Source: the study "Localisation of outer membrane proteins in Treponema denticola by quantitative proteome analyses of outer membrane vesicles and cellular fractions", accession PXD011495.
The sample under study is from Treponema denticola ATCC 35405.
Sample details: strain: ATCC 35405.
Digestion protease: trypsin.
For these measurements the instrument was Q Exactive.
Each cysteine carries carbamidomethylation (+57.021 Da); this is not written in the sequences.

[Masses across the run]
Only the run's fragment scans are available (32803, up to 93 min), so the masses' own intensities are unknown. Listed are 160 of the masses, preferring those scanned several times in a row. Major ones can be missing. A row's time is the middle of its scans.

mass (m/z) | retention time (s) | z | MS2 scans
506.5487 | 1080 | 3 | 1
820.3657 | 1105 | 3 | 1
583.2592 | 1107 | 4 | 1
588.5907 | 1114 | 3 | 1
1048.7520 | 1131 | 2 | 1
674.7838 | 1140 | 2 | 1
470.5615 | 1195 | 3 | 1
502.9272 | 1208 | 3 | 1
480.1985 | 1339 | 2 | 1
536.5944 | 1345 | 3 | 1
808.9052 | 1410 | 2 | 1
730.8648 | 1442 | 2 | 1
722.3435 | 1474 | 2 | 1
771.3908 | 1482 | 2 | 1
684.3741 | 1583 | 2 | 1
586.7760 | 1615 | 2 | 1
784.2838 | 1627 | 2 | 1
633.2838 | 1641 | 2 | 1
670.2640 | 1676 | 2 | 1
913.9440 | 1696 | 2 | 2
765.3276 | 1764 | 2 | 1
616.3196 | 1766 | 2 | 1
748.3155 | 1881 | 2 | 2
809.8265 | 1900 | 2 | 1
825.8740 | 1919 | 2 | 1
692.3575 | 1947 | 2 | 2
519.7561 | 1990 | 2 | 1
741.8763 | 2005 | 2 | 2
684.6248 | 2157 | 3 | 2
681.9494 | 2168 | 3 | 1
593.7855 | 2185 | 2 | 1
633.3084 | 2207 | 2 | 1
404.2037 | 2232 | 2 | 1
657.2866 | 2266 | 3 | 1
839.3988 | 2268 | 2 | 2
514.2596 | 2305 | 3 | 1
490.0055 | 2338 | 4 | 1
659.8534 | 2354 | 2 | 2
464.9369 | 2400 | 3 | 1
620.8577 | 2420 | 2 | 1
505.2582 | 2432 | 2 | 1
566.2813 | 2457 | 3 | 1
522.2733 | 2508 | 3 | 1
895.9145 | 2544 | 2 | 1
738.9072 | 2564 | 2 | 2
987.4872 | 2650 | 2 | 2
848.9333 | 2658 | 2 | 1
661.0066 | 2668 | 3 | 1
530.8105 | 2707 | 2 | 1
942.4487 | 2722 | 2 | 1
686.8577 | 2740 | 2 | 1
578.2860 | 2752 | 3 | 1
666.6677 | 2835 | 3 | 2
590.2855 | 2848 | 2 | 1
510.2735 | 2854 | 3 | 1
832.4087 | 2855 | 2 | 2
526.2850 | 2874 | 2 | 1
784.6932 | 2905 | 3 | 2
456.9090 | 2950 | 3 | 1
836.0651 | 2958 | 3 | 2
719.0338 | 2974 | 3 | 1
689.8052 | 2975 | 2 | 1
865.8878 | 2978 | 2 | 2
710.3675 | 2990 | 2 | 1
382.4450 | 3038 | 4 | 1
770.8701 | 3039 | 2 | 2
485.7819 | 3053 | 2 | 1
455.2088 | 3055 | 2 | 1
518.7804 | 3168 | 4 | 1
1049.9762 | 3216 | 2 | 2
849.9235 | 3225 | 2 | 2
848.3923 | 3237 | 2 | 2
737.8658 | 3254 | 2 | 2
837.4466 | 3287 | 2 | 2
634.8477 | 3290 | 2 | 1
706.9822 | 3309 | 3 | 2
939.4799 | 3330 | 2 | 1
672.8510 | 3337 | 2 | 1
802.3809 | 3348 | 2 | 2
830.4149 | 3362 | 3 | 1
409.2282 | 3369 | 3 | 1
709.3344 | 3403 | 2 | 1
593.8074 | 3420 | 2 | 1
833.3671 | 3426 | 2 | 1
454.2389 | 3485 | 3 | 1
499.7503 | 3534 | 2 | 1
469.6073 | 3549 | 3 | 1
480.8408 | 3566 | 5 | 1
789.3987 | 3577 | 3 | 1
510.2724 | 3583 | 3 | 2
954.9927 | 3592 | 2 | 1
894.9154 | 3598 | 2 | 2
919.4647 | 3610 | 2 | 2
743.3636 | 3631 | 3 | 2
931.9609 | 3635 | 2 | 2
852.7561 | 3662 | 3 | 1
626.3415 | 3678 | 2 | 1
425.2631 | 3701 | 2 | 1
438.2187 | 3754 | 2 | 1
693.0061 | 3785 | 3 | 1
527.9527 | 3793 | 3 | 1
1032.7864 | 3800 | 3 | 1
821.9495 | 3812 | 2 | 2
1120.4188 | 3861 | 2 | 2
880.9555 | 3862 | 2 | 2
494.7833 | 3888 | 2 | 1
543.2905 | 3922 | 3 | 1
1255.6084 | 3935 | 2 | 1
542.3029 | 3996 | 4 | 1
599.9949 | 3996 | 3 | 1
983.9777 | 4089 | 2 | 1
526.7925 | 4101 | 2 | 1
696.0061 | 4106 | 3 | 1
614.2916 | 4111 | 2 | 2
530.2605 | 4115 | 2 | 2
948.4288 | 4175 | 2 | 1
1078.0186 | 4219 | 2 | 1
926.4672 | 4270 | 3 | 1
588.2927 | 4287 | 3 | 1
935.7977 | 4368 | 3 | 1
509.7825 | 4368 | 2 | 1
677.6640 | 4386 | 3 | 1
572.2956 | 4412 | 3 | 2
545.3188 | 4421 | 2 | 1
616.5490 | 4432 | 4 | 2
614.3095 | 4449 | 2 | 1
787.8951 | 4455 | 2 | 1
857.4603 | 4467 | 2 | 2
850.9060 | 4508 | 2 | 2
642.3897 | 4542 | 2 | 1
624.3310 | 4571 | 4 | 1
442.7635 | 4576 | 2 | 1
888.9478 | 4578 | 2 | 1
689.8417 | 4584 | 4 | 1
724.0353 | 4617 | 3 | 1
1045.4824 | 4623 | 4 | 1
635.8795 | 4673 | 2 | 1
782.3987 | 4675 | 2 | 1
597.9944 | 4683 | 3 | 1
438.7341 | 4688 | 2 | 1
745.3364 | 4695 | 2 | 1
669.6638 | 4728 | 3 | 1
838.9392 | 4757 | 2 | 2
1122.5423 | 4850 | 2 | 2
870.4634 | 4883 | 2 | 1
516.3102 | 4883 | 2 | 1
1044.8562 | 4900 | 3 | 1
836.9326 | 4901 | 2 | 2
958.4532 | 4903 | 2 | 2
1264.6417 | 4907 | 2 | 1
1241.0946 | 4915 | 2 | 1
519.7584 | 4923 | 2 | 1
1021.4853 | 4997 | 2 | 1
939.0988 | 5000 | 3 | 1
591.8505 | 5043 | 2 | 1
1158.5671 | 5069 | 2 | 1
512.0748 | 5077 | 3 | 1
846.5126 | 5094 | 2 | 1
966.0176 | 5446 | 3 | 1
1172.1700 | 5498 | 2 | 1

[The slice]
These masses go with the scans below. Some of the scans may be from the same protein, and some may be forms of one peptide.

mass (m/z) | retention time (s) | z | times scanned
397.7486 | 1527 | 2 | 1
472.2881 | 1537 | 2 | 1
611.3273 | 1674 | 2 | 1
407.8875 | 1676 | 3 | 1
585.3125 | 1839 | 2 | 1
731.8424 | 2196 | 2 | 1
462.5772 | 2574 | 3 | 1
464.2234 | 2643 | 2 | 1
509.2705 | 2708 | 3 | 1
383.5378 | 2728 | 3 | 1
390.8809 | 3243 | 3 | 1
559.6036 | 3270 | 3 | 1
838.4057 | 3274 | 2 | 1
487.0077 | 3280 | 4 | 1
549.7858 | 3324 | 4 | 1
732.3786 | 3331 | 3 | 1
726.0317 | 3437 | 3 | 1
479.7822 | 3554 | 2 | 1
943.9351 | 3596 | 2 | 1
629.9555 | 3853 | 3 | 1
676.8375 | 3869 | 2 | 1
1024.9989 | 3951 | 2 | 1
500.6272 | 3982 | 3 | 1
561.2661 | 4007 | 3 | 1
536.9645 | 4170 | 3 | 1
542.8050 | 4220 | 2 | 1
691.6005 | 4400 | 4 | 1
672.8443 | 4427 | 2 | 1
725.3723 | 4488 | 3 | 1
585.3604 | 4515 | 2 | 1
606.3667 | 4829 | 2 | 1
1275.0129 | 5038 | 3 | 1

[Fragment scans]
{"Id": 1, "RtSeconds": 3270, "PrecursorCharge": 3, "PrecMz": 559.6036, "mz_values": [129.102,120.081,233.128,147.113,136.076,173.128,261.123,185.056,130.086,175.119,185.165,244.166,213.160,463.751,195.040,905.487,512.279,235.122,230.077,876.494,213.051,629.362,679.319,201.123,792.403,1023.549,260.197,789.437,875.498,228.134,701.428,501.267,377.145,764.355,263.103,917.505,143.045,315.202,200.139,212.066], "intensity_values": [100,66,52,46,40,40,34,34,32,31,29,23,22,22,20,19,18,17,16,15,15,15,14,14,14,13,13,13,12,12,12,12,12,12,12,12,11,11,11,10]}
Identified fragments: 147.113 is y1, 260.197 is y2, 789.437 is y7, 463.751 is y8(2+), 1023.549 is y9, 512.279 is y9(2+), 230.077 is b2, 129.102 is y1-H2O, 130.086 is y1-NH3, 212.066 is b2-H2O, 213.051 is b2-NH3, 136.076 is immonium Y
Best hit: DNPYYPHEESLALK at M+1, probability 90%
From: Uncharacterized protein (TDE_0994, Q73P06)

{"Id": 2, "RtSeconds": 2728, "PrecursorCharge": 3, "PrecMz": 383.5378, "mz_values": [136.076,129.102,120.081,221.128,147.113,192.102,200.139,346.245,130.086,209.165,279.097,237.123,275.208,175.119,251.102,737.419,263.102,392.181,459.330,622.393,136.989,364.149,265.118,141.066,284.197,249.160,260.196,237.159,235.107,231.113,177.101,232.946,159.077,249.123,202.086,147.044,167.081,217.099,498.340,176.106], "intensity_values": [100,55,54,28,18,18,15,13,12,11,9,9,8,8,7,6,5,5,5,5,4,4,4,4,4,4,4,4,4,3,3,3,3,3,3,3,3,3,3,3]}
Identified fragments: 147.113 is y1, 275.208 is y2, 346.245 is y3, 459.330 is y4, 622.393 is y5, 737.419 is y6, 265.118 is b2, 129.102 is y1-H2O, 130.086 is y1-NH3, 237.123 is a2, 200.139 is int(AK), 221.128 is int(TF-CO), 231.113 is int(TF-H2O), 235.107 is int(FD-CO), 249.123 is int(TF), 251.102 is int(DY-CO), 263.102 is int(FD), 279.097 is int(DY), 364.149 is int(TFD), 392.181 is int(DYI), 120.081 is immonium F, 136.076 is immonium Y
Best hit: YTFDYIAKK, probability 99%
From: Oligopeptide/dipeptide ABC transporter, periplasmic peptide-binding protein (TDE_0398, Q73QP5)

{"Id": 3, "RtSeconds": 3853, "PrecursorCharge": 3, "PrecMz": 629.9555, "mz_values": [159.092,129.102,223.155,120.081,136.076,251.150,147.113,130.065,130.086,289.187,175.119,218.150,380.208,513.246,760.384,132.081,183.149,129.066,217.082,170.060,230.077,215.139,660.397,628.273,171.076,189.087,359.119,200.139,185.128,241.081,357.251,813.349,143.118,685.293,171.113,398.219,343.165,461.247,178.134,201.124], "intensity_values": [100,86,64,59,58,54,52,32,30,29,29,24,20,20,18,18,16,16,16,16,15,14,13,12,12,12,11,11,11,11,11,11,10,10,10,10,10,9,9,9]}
Identified fragments: 147.113 is y1, 218.150 is y2, 289.187 is y3, 760.384 is y7, 251.150 is b2, 398.219 is b3, 513.246 is b4, 628.273 is b5, 685.293 is b6, 813.349 is b7, 129.102 is y1-H2O, 130.086 is y1-NH3, 200.139 is y2-H2O, 201.124 is y2-NH3, 380.208 is b3-H2O, 223.155 is a2, 185.128 is int(IA), 230.077 is int(DN), 359.119 is int(EDN), 120.081 is immonium F, 159.092 is immonium W
Best hit: HIFDN[+0.9840]GQEWEDNIAAK, probability 99%
From: Oligopeptide/dipeptide ABC transporter, periplasmic peptide-binding protein (TDE_0398, Q73QP5)

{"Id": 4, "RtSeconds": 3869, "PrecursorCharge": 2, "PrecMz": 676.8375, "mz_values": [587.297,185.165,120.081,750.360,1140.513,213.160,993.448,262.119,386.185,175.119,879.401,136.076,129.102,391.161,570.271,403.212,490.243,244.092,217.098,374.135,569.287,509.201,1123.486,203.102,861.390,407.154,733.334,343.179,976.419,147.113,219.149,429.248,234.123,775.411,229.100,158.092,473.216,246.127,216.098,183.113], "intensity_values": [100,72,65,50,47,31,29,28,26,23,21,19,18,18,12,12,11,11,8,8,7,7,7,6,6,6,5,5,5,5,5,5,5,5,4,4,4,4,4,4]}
Identified fragments: 175.119 is y1, 403.212 is y3, 490.243 is y4, 587.297 is y5, 750.360 is y6, 879.401 is y7, 993.448 is y8, 1140.513 is y9, 213.160 is b2, 158.092 is y1-NH3, 386.185 is y3-NH3, 473.216 is y4-NH3, 569.287 is y5-H2O, 570.271 is y5-NH3, 733.334 is y6-NH3, 861.390 is y7-H2O, 976.419 is y8-NH3, 1123.486 is y9-NH3, 185.165 is a2, 216.098 is int(NE-CO), 229.100 is int(PM), 234.123 is int(FN-CO), 244.092 is int(NE), 262.119 is int(FN), 391.161 is int(FNE), 407.154 is int(NEY), 120.081 is immonium F, 136.076 is immonium Y
Best hit: LVFNEYPSPMR, probability 99%
From: Oligopeptide/dipeptide ABC transporter, periplasmic peptide-binding protein (TDE_0398, Q73QP5)

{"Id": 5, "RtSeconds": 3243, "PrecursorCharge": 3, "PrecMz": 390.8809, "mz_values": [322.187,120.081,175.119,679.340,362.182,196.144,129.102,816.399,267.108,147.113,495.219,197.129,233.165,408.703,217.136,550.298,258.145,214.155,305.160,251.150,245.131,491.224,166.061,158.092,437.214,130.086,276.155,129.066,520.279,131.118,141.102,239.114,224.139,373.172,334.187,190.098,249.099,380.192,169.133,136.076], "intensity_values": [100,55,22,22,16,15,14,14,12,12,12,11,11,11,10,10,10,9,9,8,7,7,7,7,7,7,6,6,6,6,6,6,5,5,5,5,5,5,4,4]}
Identified fragments: 175.119 is y1, 322.187 is y2, 437.214 is y3, 550.298 is y4, 679.340 is y5, 816.399 is y6, 408.703 is y6(2+), 158.092 is y1-NH3, 305.160 is y2-NH3, 224.139 is b2-H2O, 214.155 is a2, 239.114 is int(HE-CO), 249.099 is int(HE-H2O), 251.150 is int(IH), 267.108 is int(HE), 362.182 is int(IHE-H2O), 380.192 is int(IHE), 495.219 is int(HEID), 120.081 is immonium F
Best hit: IQIHEIDFR, probability 99%
From: Uncharacterized protein (TDE_0994, Q73P06)

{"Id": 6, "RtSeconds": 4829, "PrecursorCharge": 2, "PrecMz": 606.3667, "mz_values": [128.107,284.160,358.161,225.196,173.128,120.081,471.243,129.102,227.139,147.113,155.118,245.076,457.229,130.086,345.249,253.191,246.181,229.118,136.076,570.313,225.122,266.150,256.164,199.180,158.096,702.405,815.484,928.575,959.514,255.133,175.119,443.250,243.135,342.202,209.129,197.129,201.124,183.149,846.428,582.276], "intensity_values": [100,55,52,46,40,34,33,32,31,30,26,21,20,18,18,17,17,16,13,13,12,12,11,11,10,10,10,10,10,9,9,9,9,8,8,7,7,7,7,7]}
Identified fragments: 147.113 is y1, 246.181 is y2, 345.249 is y3, 702.405 is y6, 815.484 is y7, 928.575 is y8, 284.160 is b2, 129.102 is y1-H2O, 130.086 is y1-NH3, 266.150 is b2-H2O, 128.107 is a1, 256.164 is a2, 342.202 is int(IID), 358.161 is int(IDE), 457.229 is int(DEIV), 471.243 is int(IIDE)
Best hit: [+42.0106]-LQIIDEIVVK, probability 85%; alternatively none of these, probability 15%
From: Oligopeptide/dipeptide ABC transporter, periplasmic peptide-binding protein (TDE_0398, Q73QP5)

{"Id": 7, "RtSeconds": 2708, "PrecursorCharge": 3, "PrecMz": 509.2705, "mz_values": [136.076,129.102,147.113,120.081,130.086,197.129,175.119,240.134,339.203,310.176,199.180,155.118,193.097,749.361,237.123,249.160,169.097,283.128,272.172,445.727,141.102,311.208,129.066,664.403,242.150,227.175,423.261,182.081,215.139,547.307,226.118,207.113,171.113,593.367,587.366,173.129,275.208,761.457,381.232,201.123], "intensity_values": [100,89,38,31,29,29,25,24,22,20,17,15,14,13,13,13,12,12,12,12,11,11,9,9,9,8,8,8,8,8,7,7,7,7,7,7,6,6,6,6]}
Identified fragments: 147.113 is y1, 310.176 is y2, 423.261 is y3, 593.367 is y5, 664.403 is y6, 761.457 is y7, 381.232 is y7(2+), 129.102 is y1-H2O, 130.086 is y1-NH3, 193.097 is a2, 240.134 is int(PAA), 242.150 is int(AAV), 339.203 is int(PAAV), 136.076 is immonium Y
Best hit: GYKDEATPAAVIYK, probability 90%
From: Precorrin-4 C11-methyltransferase (cobM, Q73Q30)

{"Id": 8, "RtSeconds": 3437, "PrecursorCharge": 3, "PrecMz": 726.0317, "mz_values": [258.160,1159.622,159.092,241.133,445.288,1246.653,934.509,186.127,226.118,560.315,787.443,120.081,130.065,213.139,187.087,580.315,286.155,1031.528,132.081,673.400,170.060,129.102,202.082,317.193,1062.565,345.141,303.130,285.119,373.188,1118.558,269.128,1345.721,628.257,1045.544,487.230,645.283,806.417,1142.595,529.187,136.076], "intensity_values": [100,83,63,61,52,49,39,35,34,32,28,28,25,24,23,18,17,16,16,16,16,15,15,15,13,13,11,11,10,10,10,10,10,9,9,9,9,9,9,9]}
Identified fragments: 445.288 is y4, 560.315 is y5, 673.400 is y6, 787.443 is y7, 934.509 is y8, 1062.565 is y9, 1159.622 is y10, 580.315 is y10(2+), 1246.653 is y11, 1345.721 is y12, 286.155 is b2, 373.188 is b3, 487.230 is b4, 129.102 is y1-H2O, 1045.544 is y9-NH3, 1142.595 is y10-NH3, 258.160 is a2, 202.082 is int(SN), 226.118 is int(PQ), 285.119 is int(SNT-H2O), 303.130 is int(SNT), 345.141 is int(NTE), 120.081 is immonium F, 159.092 is immonium W
Best hit: WVSNTENVSPQFNIDAARK, probability 99%
From: Oligopeptide/dipeptide ABC transporter, periplasmic peptide-binding protein (TDE_0398, Q73QP5)

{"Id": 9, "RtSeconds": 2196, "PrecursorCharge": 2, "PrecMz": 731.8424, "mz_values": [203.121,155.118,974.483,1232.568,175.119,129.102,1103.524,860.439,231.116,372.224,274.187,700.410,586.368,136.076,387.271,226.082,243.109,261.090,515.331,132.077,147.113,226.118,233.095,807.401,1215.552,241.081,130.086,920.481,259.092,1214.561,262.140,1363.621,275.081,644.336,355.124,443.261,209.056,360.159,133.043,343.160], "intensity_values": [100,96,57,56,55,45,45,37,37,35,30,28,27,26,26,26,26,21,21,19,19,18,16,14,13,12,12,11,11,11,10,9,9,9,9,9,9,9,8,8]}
Identified fragments: 175.119 is y1, 274.187 is y2, 387.271 is y3, 515.331 is y4, 586.368 is y5, 700.410 is y6, 860.439 is y7, 974.483 is y8, 1103.524 is y9, 1232.568 is y10, 1363.621 is y11, 231.116 is b2, 360.159 is b3, 1214.561 is y10-H2O, 1215.552 is y10-NH3, 203.121 is a2, 233.095 is int(ME-CO), 241.081 is int(EE-H2O), 259.092 is int(EE), 261.090 is int(ME), 275.081 is int(NC), 133.043 is immonium C(cam)
Best hit: VMEENCNAQIVR, probability 99%
From: Precorrin-4 C11-methyltransferase (cobM, Q73Q30)
Probable co-eluting peptide: NQSTIIYSNAPQK/2 at m/z 732.38, with 147.113 is y1, 243.109 is b2, 372.224 is y3, 443.261 is y4, 644.336 is y6, 807.401 is y7, 920.481 is y8

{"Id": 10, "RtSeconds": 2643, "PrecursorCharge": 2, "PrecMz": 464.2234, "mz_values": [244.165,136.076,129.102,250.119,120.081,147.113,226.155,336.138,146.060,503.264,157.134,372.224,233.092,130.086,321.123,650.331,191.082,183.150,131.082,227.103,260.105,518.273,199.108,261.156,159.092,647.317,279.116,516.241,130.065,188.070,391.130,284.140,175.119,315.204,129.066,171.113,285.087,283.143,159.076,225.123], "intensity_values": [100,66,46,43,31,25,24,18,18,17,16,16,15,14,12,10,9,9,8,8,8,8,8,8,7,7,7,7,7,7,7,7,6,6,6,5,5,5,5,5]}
Identified fragments: 147.113 is y1, 244.165 is y2, 315.204 is y3, 372.224 is y4, 503.264 is y5, 650.331 is y6, 129.102 is y1-H2O, 130.086 is y1-NH3, 226.155 is y2-H2O, 260.105 is b2-H2O, 250.119 is a2, 129.066 is int(GA), 279.116 is int(FM), 336.138 is int(FMG), 120.081 is immonium F, 136.076 is immonium Y
Best hit: NYFMGAPK, probability 99%
From: Oligopeptide/dipeptide ABC transporter, periplasmic peptide-binding protein (TDE_0398, Q73QP5)

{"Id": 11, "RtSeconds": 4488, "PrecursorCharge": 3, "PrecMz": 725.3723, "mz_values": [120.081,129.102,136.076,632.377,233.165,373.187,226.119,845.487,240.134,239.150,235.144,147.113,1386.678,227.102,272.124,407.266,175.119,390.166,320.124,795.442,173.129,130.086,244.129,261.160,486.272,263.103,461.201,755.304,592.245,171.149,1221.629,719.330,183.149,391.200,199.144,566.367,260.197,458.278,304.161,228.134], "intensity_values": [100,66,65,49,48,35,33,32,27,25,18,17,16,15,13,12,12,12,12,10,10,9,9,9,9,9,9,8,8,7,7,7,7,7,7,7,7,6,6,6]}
Identified fragments: 147.113 is y1, 260.197 is y2, 407.266 is y3, 632.377 is y5, 795.442 is y6, 1386.678 is y11, 261.160 is b2, 129.102 is y1-H2O, 130.086 is y1-NH3, 233.165 is a2, 226.119 is int(PQ), 227.102 is int(PE), 228.134 is int(VQ), 263.103 is int(FD), 272.124 is int(DGV), 320.124 is int(FDG), 373.187 is int(PQF), 390.166 is int(PEY), 461.201 is int(PEYA), 486.272 is int(PQFI), 592.245 is int(PEYAM), 755.304 is int(PEYAMY), 120.081 is immonium F, 136.076 is immonium Y
Best hit: IFDGVQKPEYAMYPQFIK, probability 90%
From: Oligopeptide/dipeptide ABC transporter, periplasmic peptide-binding protein (TDE_0398, Q73QP5)

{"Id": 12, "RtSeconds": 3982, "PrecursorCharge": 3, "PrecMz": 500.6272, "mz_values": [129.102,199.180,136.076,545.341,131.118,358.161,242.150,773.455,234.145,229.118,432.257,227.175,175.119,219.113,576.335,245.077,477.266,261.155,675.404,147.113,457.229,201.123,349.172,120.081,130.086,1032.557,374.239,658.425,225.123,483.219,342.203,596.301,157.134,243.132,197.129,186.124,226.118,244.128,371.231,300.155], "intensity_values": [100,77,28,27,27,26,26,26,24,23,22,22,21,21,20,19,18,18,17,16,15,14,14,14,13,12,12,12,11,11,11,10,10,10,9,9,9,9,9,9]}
Identified fragments: 147.113 is y1, 234.145 is y2, 349.172 is y3, 477.266 is y4, 576.335 is y5, 675.404 is y6, 1032.557 is y9, 242.150 is b2, 129.102 is y1-H2O, 130.086 is y1-NH3, 225.123 is b2-NH3, 342.203 is int(IID), 358.161 is int(IDE), 457.229 is int(DEIV)
Best hit: LQIIDEIVVKDSK, probability 99%
From: Oligopeptide/dipeptide ABC transporter, periplasmic peptide-binding protein (TDE_0398, Q73QP5)

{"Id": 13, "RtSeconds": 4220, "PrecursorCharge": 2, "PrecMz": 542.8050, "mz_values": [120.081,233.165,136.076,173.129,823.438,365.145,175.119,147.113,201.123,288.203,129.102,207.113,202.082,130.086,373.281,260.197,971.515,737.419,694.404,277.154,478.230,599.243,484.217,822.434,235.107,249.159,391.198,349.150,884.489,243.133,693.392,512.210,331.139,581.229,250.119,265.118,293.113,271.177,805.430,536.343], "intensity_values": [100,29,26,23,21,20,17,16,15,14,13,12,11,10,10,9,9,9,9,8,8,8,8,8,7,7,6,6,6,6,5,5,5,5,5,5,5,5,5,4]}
Identified fragments: 147.113 is y1, 260.197 is y2, 373.281 is y3, 536.343 is y4, 737.419 is y6, 884.489 is y7, 971.515 is y8, 201.123 is b2, 129.102 is y1-H2O, 130.086 is y1-NH3, 173.129 is a2, 202.082 is int(SN), 207.113 is int(SF-CO), 235.107 is int(SF), 249.159 is int(YL-CO), 277.154 is int(YL), 331.139 is int(FSN-H2O), 349.150 is int(FSN), 365.145 is int(SNY), 391.198 is int(NYL), 478.230 is int(SNYL), 512.210 is int(FSNY), 120.081 is immonium F, 136.076 is immonium Y
Best hit: ISFSNYLIK, probability 99%
From: Conserved domain protein (TDE_2566, Q73JZ9)

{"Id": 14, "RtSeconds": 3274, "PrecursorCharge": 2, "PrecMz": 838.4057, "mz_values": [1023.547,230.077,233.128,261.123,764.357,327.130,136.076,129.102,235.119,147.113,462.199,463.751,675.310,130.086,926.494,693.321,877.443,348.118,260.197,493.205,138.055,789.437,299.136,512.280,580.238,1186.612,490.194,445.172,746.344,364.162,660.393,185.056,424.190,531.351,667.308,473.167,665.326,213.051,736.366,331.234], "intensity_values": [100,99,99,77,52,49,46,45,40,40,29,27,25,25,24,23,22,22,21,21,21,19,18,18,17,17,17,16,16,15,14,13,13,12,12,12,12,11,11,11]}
Identified fragments: 147.113 is y1, 260.197 is y2, 331.234 is y3, 531.351 is y5, 660.393 is y6, 789.437 is y7, 926.494 is y8, 463.751 is y8(2+), 1023.547 is y9, 512.280 is y9(2+), 1186.612 is y10, 230.077 is b2, 327.130 is b3, 490.194 is b4, 129.102 is y1-H2O, 130.086 is y1-NH3, 213.051 is b2-NH3, 473.167 is b4-NH3, 299.136 is a3, 462.199 is a4, 233.128 is int(PY-CO), 235.119 is int(PH), 261.123 is int(PY), 364.162 is int(PHE), 424.190 is int(PYY), 493.205 is int(PHEE), 580.238 is int(PHEES), 693.321 is int(PHEESL), 136.076 is immonium Y
Best hit: DNPYYPHEESLALK, probability 99%
From: Uncharacterized protein (TDE_0994, Q73P06)

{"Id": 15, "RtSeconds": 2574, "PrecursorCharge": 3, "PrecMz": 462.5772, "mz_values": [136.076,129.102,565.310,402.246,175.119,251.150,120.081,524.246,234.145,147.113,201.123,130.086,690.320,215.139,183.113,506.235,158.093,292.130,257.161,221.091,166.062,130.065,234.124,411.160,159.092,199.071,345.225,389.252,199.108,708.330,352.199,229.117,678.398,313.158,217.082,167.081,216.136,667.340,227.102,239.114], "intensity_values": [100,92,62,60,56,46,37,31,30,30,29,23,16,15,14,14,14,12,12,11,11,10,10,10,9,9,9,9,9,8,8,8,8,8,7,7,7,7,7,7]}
Identified fragments: 175.119 is y1, 345.225 is y3, 402.246 is y4, 565.310 is y5, 678.398 is y6, 251.150 is b2, 352.199 is b3, 524.246 is b5, 708.330 is b7, 158.093 is y1-NH3, 257.161 is y2-NH3, 506.235 is b5-H2O, 690.320 is b7-H2O, 183.113 is int(SI-H2O), 201.123 is int(SI), 221.091 is int(YG), 239.114 is int(HT), 292.130 is int(YGA), 411.160 is int(HTGD), 136.076 is immonium Y
Best hit: LHTGDPSIYGAVR, probability 99%
From: Precorrin-4 C11-methyltransferase (cobM, Q73Q30)

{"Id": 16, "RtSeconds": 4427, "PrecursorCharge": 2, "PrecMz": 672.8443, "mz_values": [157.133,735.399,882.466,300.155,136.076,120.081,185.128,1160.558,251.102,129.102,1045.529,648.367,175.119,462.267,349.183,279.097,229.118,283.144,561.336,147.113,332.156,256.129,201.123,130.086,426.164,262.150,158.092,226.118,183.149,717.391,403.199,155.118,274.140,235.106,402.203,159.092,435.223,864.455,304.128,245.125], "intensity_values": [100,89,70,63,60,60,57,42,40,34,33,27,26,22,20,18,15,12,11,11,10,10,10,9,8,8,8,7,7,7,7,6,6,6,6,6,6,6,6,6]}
Identified fragments: 175.119 is y1, 262.150 is y2, 349.183 is y3, 462.267 is y4, 561.336 is y5, 648.367 is y6, 735.399 is y7, 882.466 is y8, 1045.529 is y9, 1160.558 is y10, 185.128 is b2, 300.155 is b3, 158.092 is y1-NH3, 245.125 is y2-NH3, 332.156 is y3-NH3, 717.391 is y7-H2O, 864.455 is y8-H2O, 157.133 is a2, 201.123 is int(IS), 229.118 is int(LD), 235.106 is int(FS), 251.102 is int(DY-CO), 256.129 is int(SSV-H2O), 274.140 is int(SSV), 279.097 is int(DY), 426.164 is int(DYF), 120.081 is immonium F, 136.076 is immonium Y
Best hit: ALDYFSSVISSR, probability 99%
From: Uncharacterized protein (TDE_0994, Q73P06)

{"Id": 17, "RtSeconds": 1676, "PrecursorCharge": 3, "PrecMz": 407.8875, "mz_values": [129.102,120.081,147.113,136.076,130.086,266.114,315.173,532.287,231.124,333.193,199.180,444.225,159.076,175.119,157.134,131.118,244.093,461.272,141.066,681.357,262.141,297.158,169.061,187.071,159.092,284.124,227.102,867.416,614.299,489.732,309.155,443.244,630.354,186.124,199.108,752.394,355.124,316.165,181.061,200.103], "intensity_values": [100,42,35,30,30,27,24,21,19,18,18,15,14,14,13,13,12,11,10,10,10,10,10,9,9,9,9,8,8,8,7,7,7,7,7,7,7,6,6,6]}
Identified fragments: 147.113 is y1, 262.141 is y2, 461.272 is y4, 681.357 is y6, 752.394 is y7, 867.416 is y8, 129.102 is y1-H2O, 130.086 is y1-NH3, 489.732 is y9-NH3(2+), 199.180 is a2, 244.093 is int(DAG), 136.076 is immonium Y
Best hit: ILQDAGYKADK, probability 99%
From: Oligopeptide/dipeptide ABC transporter, periplasmic peptide-binding protein (TDE_0398, Q73QP5)

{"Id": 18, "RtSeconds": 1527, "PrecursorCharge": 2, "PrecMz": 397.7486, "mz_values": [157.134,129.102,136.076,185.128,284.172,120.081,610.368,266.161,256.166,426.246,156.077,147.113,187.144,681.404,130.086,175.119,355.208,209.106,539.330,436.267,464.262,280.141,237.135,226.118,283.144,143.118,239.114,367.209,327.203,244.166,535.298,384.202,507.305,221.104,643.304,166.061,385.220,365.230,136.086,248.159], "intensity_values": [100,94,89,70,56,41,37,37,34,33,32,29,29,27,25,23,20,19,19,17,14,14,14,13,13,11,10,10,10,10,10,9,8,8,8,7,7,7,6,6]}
Identified fragments: 147.113 is y1, 284.172 is y2, 355.208 is y3, 426.246 is y4, 539.330 is y5, 610.368 is y6, 681.404 is y7, 185.128 is b2, 256.166 is b3, 129.102 is y1-H2O, 130.086 is y1-NH3, 266.161 is y2-H2O, 157.134 is a2, 209.106 is int(AH), 280.141 is int(AAH), 327.203 is int(AALA)
Best hit: LAALAAHK, probability 99%
From: Precorrin-4 C11-methyltransferase (cobM, Q73Q30)

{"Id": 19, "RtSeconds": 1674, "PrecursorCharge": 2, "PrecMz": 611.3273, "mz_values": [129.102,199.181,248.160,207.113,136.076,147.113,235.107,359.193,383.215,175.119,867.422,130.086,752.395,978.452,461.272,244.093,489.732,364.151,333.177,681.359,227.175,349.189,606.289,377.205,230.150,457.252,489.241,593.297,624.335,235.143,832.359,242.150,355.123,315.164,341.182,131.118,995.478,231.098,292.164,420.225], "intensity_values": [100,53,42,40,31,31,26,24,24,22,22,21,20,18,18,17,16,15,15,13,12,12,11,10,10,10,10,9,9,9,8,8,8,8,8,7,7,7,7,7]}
The same neutral mass as scan 17, at another charge and at about the same time. Recurring here: that scan's y1, y4, y6, y7 and y8.
Identified fragments: 147.113 is y1, 333.177 is y3, 461.272 is y4, 624.335 is y5, 681.359 is y6, 341.182 is y6(2+), 752.395 is y7, 867.422 is y8, 995.478 is y9, 227.175 is b2, 129.102 is y1-H2O, 130.086 is y1-NH3, 315.164 is y3-H2O, 978.452 is y9-NH3, 489.241 is y9-H2O(2+), 489.732 is y9-NH3(2+), 199.181 is a2, 242.150 is int(LQ), 244.093 is int(QD), 292.164 is int(YK), 349.189 is int(GYK), 420.225 is int(AGYK), 136.076 is immonium Y
Best hit: ILQDAGYKADK, probability 99%
From: Oligopeptide/dipeptide ABC transporter, periplasmic peptide-binding protein (TDE_0398, Q73QP5)

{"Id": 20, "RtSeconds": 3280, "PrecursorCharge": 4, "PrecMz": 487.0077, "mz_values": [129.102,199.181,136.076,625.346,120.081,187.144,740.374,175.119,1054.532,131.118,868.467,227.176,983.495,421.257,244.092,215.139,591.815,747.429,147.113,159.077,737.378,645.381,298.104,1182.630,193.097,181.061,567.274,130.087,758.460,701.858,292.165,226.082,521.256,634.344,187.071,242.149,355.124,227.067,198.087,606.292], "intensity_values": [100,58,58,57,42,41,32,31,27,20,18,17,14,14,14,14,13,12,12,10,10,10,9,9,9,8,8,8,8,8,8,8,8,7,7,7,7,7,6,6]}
Identified fragments: 175.119 is y1, 421.257 is y3, 625.346 is y5, 740.374 is y6, 868.467 is y7, 983.495 is y8, 1054.532 is y9, 1182.630 is y10, 591.815 is y10(2+), 701.858 is y12(2+), 737.378 is y13(2+), 227.176 is b2, 199.181 is a2, 159.077 is int(DA-CO), 187.071 is int(DA), 242.149 is int(LQ), 244.092 is int(QD), 292.165 is int(YK), 120.081 is immonium F, 136.076 is immonium Y
Best hit: ILQDAGYKADKDGFFVR at M+2, probability 99%
From: Oligopeptide/dipeptide ABC transporter, periplasmic peptide-binding protein (TDE_0398, Q73QP5)

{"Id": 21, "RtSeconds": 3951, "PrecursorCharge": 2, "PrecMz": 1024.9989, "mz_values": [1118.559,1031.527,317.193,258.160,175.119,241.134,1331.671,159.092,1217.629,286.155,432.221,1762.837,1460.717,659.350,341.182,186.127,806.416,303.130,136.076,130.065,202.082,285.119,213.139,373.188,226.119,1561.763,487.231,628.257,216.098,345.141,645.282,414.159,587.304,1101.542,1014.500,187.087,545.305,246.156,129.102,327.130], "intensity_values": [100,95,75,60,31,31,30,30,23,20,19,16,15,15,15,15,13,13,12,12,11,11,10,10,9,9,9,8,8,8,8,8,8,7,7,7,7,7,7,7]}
Identified fragments: 175.119 is y1, 246.156 is y2, 317.193 is y3, 432.221 is y4, 545.305 is y5, 659.350 is y6, 806.416 is y7, 1031.527 is y9, 1118.559 is y10, 1217.629 is y11, 1331.671 is y12, 1460.717 is y13, 1561.763 is y14, 1762.837 is y16, 286.155 is b2, 373.188 is b3, 487.231 is b4, 1014.500 is y9-NH3, 1101.542 is y10-NH3, 258.160 is a2, 202.082 is int(SN), 216.098 is int(NT), 226.119 is int(PQ), 285.119 is int(SNT-H2O), 303.130 is int(SNT), 327.130 is int(NTE-H2O), 345.141 is int(NTE), 159.092 is immonium W
Best hit: WVSNTENVSPQFNIDAAR at M+1, probability 99%
From: Oligopeptide/dipeptide ABC transporter, periplasmic peptide-binding protein (TDE_0398, Q73QP5)

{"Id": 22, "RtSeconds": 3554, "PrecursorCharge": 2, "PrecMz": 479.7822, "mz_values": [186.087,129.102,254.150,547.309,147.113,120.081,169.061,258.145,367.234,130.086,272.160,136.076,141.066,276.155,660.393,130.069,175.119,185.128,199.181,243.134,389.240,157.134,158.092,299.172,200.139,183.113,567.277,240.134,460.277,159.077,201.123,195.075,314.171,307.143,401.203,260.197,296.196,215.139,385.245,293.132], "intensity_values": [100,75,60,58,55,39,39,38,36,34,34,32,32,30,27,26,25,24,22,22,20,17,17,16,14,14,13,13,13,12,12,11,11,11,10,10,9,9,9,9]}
Identified fragments: 147.113 is y1, 276.155 is y2, 389.240 is y3, 460.277 is y4, 547.309 is y5, 660.393 is y6, 186.087 is b2, 299.172 is b3, 129.102 is y1-H2O, 130.086 is y1-NH3, 258.145 is y2-H2O, 169.061 is b2-NH3, 158.092 is a2, 141.066 is int(SA-H2O), 157.134 is int(AL-CO), 159.077 is int(SA), 183.113 is int(IS-H2O), 185.128 is int(AL), 201.123 is int(IS), 215.139 is int(LE-CO), 243.134 is int(LE), 254.150 is int(ISA-H2O), 272.160 is int(ISA), 314.171 is int(ALE), 385.245 is int(LISA), 401.203 is int(SALE)
Best hit: ANLISALEK, probability 99%
From: Uncharacterized protein (TDE_0994, Q73P06)

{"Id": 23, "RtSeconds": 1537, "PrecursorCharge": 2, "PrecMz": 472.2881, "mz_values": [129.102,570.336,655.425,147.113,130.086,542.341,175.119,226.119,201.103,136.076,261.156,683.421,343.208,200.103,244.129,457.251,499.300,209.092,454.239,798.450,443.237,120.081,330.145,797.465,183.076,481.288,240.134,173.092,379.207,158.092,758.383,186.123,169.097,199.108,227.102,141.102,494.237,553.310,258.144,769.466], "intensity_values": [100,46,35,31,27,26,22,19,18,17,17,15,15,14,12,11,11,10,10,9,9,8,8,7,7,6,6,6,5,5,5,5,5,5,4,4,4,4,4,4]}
Identified fragments: 147.113 is y1, 261.156 is y2, 499.300 is b5, 570.336 is b6, 683.421 is b7, 797.465 is b8, 129.102 is y1-H2O, 130.086 is y1-NH3, 244.129 is y2-NH3, 258.144 is y5-NH3(2+), 481.288 is b5-H2O, 553.310 is b6-NH3, 542.341 is a6, 655.425 is a7, 769.466 is a8
Best hit: RAIASAINK, probability 85%; alternatively none of these, probability 15%
From: Oligopeptide/dipeptide ABC transporter, periplasmic peptide-binding protein (TDE_0398, Q73QP5)

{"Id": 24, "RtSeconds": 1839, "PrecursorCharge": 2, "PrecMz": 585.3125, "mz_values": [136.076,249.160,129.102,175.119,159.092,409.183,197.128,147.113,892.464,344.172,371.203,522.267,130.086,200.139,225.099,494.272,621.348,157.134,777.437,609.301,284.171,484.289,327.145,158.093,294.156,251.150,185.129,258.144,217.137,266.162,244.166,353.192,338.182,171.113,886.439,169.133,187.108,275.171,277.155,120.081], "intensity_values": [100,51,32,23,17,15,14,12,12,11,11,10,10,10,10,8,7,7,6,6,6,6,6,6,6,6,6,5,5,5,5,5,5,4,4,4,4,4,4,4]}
Identified fragments: 147.113 is y1, 284.171 is y2, 371.203 is y3, 484.289 is y4, 621.348 is y5, 777.437 is y7, 892.464 is y8, 277.155 is b2, 129.102 is y1-H2O, 130.086 is y1-NH3, 266.162 is y2-H2O, 353.192 is y3-H2O, 494.272 is y9-H2O(2+), 249.160 is a2, 225.099 is int(SH), 251.150 is int(HL), 294.156 is int(GVH), 338.182 is int(HLS), 409.183 is int(DGVH), 136.076 is immonium Y
Best hit: YIDGVHLSHK at M+1, probability 99%
From: Conserved domain protein (TDE_2566, Q73JZ9)

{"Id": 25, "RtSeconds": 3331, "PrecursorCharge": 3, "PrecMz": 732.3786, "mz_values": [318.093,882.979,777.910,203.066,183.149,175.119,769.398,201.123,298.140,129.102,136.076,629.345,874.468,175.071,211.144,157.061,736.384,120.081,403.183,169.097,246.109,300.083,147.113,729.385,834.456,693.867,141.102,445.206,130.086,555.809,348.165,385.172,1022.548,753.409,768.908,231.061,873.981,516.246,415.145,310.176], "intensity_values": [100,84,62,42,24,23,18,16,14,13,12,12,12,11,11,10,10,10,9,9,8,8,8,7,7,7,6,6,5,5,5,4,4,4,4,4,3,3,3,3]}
Identified fragments: 175.119 is y1, 753.409 is y6, 555.809 is y10(2+), 629.345 is y11(2+), 693.867 is y12(2+), 729.385 is y13(2+), 777.910 is y14(2+), 834.456 is y15(2+), 882.979 is y16(2+), 203.066 is b2, 318.093 is b3, 736.384 is y6-NH3, 1022.548 is y9-NH3, 768.908 is y14-H2O(2+), 769.398 is y14-NH3(2+), 873.981 is y16-H2O(2+), 874.468 is y16-NH3(2+), 300.083 is b3-H2O, 175.071 is a2, 141.102 is int(PA-CO), 169.097 is int(PA), 183.149 is int(IP-CO), 211.144 is int(IP), 231.061 is int(DD), 298.140 is int(PAE), 445.206 is int(PAEF), 516.246 is int(PAEFA), 120.081 is immonium F
Best hit: SDDIPLPAEFAGTKPNPNRR, probability 99%
From: Conserved domain protein (TDE_2566, Q73JZ9)

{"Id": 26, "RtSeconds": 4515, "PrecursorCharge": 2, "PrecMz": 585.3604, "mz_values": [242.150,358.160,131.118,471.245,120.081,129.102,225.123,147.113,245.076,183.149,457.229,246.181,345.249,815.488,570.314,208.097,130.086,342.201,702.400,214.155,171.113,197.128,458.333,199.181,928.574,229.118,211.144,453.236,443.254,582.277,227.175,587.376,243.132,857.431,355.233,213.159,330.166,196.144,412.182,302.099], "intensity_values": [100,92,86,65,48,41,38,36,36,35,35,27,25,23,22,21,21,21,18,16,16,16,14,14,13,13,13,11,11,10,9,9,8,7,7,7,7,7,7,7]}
Compared with scan 6, the neutral mass is about 42.01 Da lighter. Recurring here: that scan's y1, y2, y3, y6, y7 and y8. Shifted by that mass: that scan's b2 to 242.150.
Identified fragments: 147.113 is y1, 246.181 is y2, 345.249 is y3, 458.333 is y4, 587.376 is y5, 702.400 is y6, 815.488 is y7, 928.574 is y8, 242.150 is b2, 355.233 is b3, 129.102 is y1-H2O, 130.086 is y1-NH3, 225.123 is b2-NH3, 214.155 is a2, 342.201 is int(IID), 358.160 is int(IDE), 457.229 is int(DEIV), 471.245 is int(IIDE)
Best hit: LQIIDEIVVK, probability 99%
From: Oligopeptide/dipeptide ABC transporter, periplasmic peptide-binding protein (TDE_0398, Q73QP5)

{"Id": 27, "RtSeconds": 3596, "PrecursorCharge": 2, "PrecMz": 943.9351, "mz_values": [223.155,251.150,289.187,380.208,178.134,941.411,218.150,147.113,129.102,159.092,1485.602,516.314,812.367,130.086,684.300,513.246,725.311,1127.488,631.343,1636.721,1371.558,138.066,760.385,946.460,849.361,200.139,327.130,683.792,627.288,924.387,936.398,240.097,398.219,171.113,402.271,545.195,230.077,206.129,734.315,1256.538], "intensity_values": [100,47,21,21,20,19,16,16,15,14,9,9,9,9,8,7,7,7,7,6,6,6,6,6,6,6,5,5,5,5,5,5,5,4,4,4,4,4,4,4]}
Against scan 3, this peptide measures about 0.99 Da lighter. Recurring here: scan 3's b2, b3, b4, y1, y2, y3 and y7. Shifted by that mass: that scan's b5 to 627.288, b7 to 812.367.
Identified fragments: 147.113 is y1, 218.150 is y2, 289.187 is y3, 402.271 is y4, 516.314 is y5, 631.343 is y6, 760.385 is y7, 946.460 is y8, 1636.721 is y14, 251.150 is b2, 398.219 is b3, 513.246 is b4, 627.288 is b5, 812.367 is b7, 941.411 is b8, 1127.488 is b9, 1256.538 is b10, 1371.558 is b11, 1485.602 is b12, 129.102 is y1-H2O, 130.086 is y1-NH3, 200.139 is y2-H2O, 380.208 is b3-H2O, 924.387 is b8-NH3, 223.155 is a2, 230.077 is int(DN), 545.195 is int(WEDN), 159.092 is immonium W
Best hit: HIFDNGQEWEDNIAAK, probability 99%
From: Oligopeptide/dipeptide ABC transporter, periplasmic peptide-binding protein (TDE_0398, Q73QP5)

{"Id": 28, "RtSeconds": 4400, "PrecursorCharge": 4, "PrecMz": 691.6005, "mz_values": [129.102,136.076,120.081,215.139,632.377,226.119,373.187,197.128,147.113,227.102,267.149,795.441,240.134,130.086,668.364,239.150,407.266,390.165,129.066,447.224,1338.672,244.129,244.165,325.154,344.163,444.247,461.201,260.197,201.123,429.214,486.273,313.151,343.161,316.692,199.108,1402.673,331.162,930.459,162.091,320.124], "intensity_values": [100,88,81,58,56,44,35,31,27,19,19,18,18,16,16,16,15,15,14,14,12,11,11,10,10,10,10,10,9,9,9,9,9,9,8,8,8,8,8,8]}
Identified fragments: 147.113 is y1, 260.197 is y2, 407.266 is y3, 632.377 is y5, 316.692 is y5(2+), 795.441 is y6, 1402.673 is y11, 129.102 is y1-H2O, 130.086 is y1-NH3, 1338.672 is y11-CH4SO, 668.364 is b6-H2O, 930.459 is b8-H2O, 215.139 is a2, 199.108 is int(PE-CO), 201.123 is int(IS), 226.119 is int(PQ), 227.102 is int(PE), 244.129 is int(DK), 313.151 is int(SDK-H2O), 320.124 is int(FDG), 331.162 is int(SDK), 373.187 is int(PQF), 390.165 is int(PEY), 444.247 is int(ISDK), 461.201 is int(PEYA), 486.273 is int(PQFI), 120.081 is immonium F, 136.076 is immonium Y
Best hit: EISDKIFDGVQKPEYAM[+15.9949]YPQFIK at M+1, probability 90%
From: Oligopeptide/dipeptide ABC transporter, periplasmic peptide-binding protein (TDE_0398, Q73QP5)

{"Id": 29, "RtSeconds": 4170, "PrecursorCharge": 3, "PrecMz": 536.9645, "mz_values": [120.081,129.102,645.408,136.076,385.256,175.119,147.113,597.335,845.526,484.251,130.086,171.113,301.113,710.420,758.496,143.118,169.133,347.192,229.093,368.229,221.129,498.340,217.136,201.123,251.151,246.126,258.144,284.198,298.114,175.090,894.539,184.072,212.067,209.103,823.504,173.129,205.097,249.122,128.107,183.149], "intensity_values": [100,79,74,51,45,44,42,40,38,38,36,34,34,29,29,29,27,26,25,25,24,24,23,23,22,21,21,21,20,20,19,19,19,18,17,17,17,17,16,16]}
Identified fragments: 147.113 is y1, 347.192 is y3, 484.251 is y4, 597.335 is y5, 710.420 is y6, 823.504 is y7, 894.539 is y8, 171.113 is b2, 284.198 is b3, 129.102 is y1-H2O, 130.086 is y1-NH3, 258.144 is y2-H2O, 143.118 is a2, 301.113 is int(AND)
Best hit: LGLMANDALILHAEK, probability 99%
From: Uncharacterized protein (TDE_0994, Q73P06)

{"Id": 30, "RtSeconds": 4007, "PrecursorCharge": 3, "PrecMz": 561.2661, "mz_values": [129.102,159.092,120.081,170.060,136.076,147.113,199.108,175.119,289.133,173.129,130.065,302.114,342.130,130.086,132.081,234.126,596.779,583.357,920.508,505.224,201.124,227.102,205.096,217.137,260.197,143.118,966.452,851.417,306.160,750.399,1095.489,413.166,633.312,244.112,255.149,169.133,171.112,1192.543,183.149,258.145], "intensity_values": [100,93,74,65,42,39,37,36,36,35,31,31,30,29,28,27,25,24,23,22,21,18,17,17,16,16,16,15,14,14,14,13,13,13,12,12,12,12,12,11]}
Identified fragments: 147.113 is y1, 505.224 is y4, 633.312 is y5, 851.417 is y7, 966.452 is y8, 1095.489 is y9, 1192.543 is y10, 596.779 is y10(2+), 129.102 is y1-H2O, 130.086 is y1-NH3, 244.112 is y4-H2O(2+), 306.160 is a2, 342.130 is int(PED), 413.166 is int(PEDA), 120.081 is immonium F, 159.092 is immonium W
Best hit: WFGVPEDAFKDQDK, probability 99%
From: Conserved domain protein (TDE_2566, Q73JZ9)

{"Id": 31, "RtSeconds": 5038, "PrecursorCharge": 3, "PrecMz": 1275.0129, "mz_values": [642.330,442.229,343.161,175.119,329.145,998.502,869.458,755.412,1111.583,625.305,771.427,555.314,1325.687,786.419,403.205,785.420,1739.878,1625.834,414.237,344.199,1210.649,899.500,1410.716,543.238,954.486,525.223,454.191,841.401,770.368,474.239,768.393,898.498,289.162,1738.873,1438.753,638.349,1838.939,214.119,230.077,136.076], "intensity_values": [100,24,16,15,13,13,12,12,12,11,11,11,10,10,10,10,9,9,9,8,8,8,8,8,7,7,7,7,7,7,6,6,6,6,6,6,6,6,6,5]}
Identified fragments: 175.119 is y1, 289.162 is y2, 403.205 is y3, 474.239 is y4, 642.330 is y6, 755.412 is y7, 869.458 is y8, 998.502 is y9, 1111.583 is y10, 1210.649 is y11, 1325.687 is y12, 1438.753 is y13, 1738.873 is y16, 343.161 is b3, 442.229 is b4, 555.314 is b5, 625.305 is y6-NH3, 785.420 is b7-H2O, 898.498 is b8-H2O, 414.237 is a4, 214.119 is int(NV), 230.077 is int(DN), 329.145 is int(DNV), 543.238 is int(PDSATA), 786.419 is b7-H2O+i, 899.500 is b8-H2O+i, 1739.878 is y16+i
Best hit: IDNVIFTIIPDSATAVQALVNGEIDVLENIPAANNR at M+3, probability 85%; alternatively IDNVIFTIIPDSATAVQALVN[+0.9840]GEIDVLENIPAANNR at M+2, probability 5%
Deamidation and a 13C precursor both add about 1 Da.
From: Oligopeptide/dipeptide ABC transporter, periplasmic peptide-binding protein (TDE_0398, Q73QP5)

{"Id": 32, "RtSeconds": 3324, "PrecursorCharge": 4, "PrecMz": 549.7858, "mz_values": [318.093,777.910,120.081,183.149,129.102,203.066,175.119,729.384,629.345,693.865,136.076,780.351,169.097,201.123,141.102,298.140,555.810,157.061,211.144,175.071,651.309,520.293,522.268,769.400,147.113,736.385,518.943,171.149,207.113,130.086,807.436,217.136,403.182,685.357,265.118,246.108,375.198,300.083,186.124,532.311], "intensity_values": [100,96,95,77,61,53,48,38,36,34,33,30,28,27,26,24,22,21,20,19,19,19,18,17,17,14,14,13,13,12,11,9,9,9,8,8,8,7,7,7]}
Identified fragments: 175.119 is y1, 520.293 is y9(2+), 555.810 is y10(2+), 629.345 is y11(2+), 693.865 is y12(2+), 729.384 is y13(2+), 777.910 is y14(2+), 518.943 is y14(3+), 203.066 is b2, 318.093 is b3, 736.385 is y6-NH3, 685.357 is y12-NH3(2+), 769.400 is y14-NH3(2+), 300.083 is b3-H2O, 175.071 is a2, 141.102 is int(PA-CO), 169.097 is int(PA), 183.149 is int(IP-CO), 211.144 is int(IP), 298.140 is int(PAE), 120.081 is immonium F
Best hit: SDDIPLPAEFAGTKPNPNRR at M+1, probability 90%
From: Conserved domain protein (TDE_2566, Q73JZ9)

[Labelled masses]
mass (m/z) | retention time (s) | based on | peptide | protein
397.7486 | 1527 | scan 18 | LAALAAHK | cobM
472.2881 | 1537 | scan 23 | RAIASAINK | Oligopeptide/dipeptide ABC transporter, periplasmic peptide-binding protein (Q73QP5)
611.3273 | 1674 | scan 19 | ILQDAGYKADK | Oligopeptide/dipeptide ABC transporter, periplasmic peptide-binding protein (Q73QP5)
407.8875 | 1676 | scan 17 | ILQDAGYKADK | Oligopeptide/dipeptide ABC transporter, periplasmic peptide-binding protein (Q73QP5)
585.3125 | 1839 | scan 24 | YIDGVHLSHK at M+1 | Conserved domain protein (Q73JZ9)
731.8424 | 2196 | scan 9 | VMEENCNAQIVR | cobM
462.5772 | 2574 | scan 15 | LHTGDPSIYGAVR | cobM
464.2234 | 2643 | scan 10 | NYFMGAPK | Oligopeptide/dipeptide ABC transporter, periplasmic peptide-binding protein (Q73QP5)
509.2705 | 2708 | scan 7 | GYKDEATPAAVIYK | cobM
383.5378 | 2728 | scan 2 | YTFDYIAKK | Oligopeptide/dipeptide ABC transporter, periplasmic peptide-binding protein (Q73QP5)
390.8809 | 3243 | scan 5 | IQIHEIDFR | Uncharacterized protein (Q73P06)
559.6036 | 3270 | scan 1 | DNPYYPHEESLALK at M+1 | Uncharacterized protein (Q73P06)
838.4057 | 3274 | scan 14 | DNPYYPHEESLALK | Uncharacterized protein (Q73P06)
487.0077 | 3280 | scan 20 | ILQDAGYKADKDGFFVR at M+2 | Oligopeptide/dipeptide ABC transporter, periplasmic peptide-binding protein (Q73QP5)
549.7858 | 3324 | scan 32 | SDDIPLPAEFAGTKPNPNRR at M+1 | Conserved domain protein (Q73JZ9)
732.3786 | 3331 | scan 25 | SDDIPLPAEFAGTKPNPNRR | Conserved domain protein (Q73JZ9)
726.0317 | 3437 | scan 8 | WVSNTENVSPQFNIDAARK | Oligopeptide/dipeptide ABC transporter, periplasmic peptide-binding protein (Q73QP5)
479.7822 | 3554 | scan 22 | ANLISALEK | Uncharacterized protein (Q73P06)
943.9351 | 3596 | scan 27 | HIFDNGQEWEDNIAAK | Oligopeptide/dipeptide ABC transporter, periplasmic peptide-binding protein (Q73QP5)
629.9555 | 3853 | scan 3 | HIFDN[+0.9840]GQEWEDNIAAK | Oligopeptide/dipeptide ABC transporter, periplasmic peptide-binding protein (Q73QP5)
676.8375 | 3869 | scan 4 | LVFNEYPSPMR | Oligopeptide/dipeptide ABC transporter, periplasmic peptide-binding protein (Q73QP5)
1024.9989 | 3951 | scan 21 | WVSNTENVSPQFNIDAAR at M+1 | Oligopeptide/dipeptide ABC transporter, periplasmic peptide-binding protein (Q73QP5)
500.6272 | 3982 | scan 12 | LQIIDEIVVKDSK | Oligopeptide/dipeptide ABC transporter, periplasmic peptide-binding protein (Q73QP5)
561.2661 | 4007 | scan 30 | WFGVPEDAFKDQDK | Conserved domain protein (Q73JZ9)
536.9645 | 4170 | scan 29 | LGLMANDALILHAEK | Uncharacterized protein (Q73P06)
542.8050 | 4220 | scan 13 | ISFSNYLIK | Conserved domain protein (Q73JZ9)
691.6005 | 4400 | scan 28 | EISDKIFDGVQKPEYAM[+15.9949]YPQFIK at M+1 | Oligopeptide/dipeptide ABC transporter, periplasmic peptide-binding protein (Q73QP5)
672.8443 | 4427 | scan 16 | ALDYFSSVISSR | Uncharacterized protein (Q73P06)
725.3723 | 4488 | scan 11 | IFDGVQKPEYAMYPQFIK | Oligopeptide/dipeptide ABC transporter, periplasmic peptide-binding protein (Q73QP5)
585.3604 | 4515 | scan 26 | LQIIDEIVVK | Oligopeptide/dipeptide ABC transporter, periplasmic peptide-binding protein (Q73QP5)
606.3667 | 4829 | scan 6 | [+42.0106]-LQIIDEIVVK | Oligopeptide/dipeptide ABC transporter, periplasmic peptide-binding protein (Q73QP5)
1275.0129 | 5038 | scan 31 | IDNVIFTIIPDSATAVQALVNGEIDVLENIPAANNR at M+3 | Oligopeptide/dipeptide ABC transporter, periplasmic peptide-binding protein (Q73QP5)

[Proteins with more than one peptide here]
- Scans 1, 5, 14, 16, 22 and 29: 5 peptides of Uncharacterized protein (TDE_0994, Q73P06). These scans cover residues 193-204, 297-305, 432-446, 454-467 and 516-524 of its 609 residues.
- Scans 2, 3, 4, 6, 8, 10, 11, 12, 17, 19, 20, 21, 23, 26, 27, 28 and 31: 14 peptides of Oligopeptide/dipeptide ABC transporter, periplasmic peptide-binding protein (TDE_0398, Q73QP5). These scans cover residues 122-130, 139-151, 179-194, 221-264, 274-284, 301-309 and 311-369 of its 527 residues.
- Scans 7, 9, 15 and 18: 4 peptides of Precorrin-4 C11-methyltransferase (cobM, Q73Q30). These scans cover residues 64-88, 147-154 and 176-189 of its 249 residues.
- Scans 13, 24, 25, 30 and 32: 4 peptides of Conserved domain protein (TDE_2566, Q73JZ9). These scans cover residues 686-699, 748-757, 819-827 and 881-900 of its 951 residues.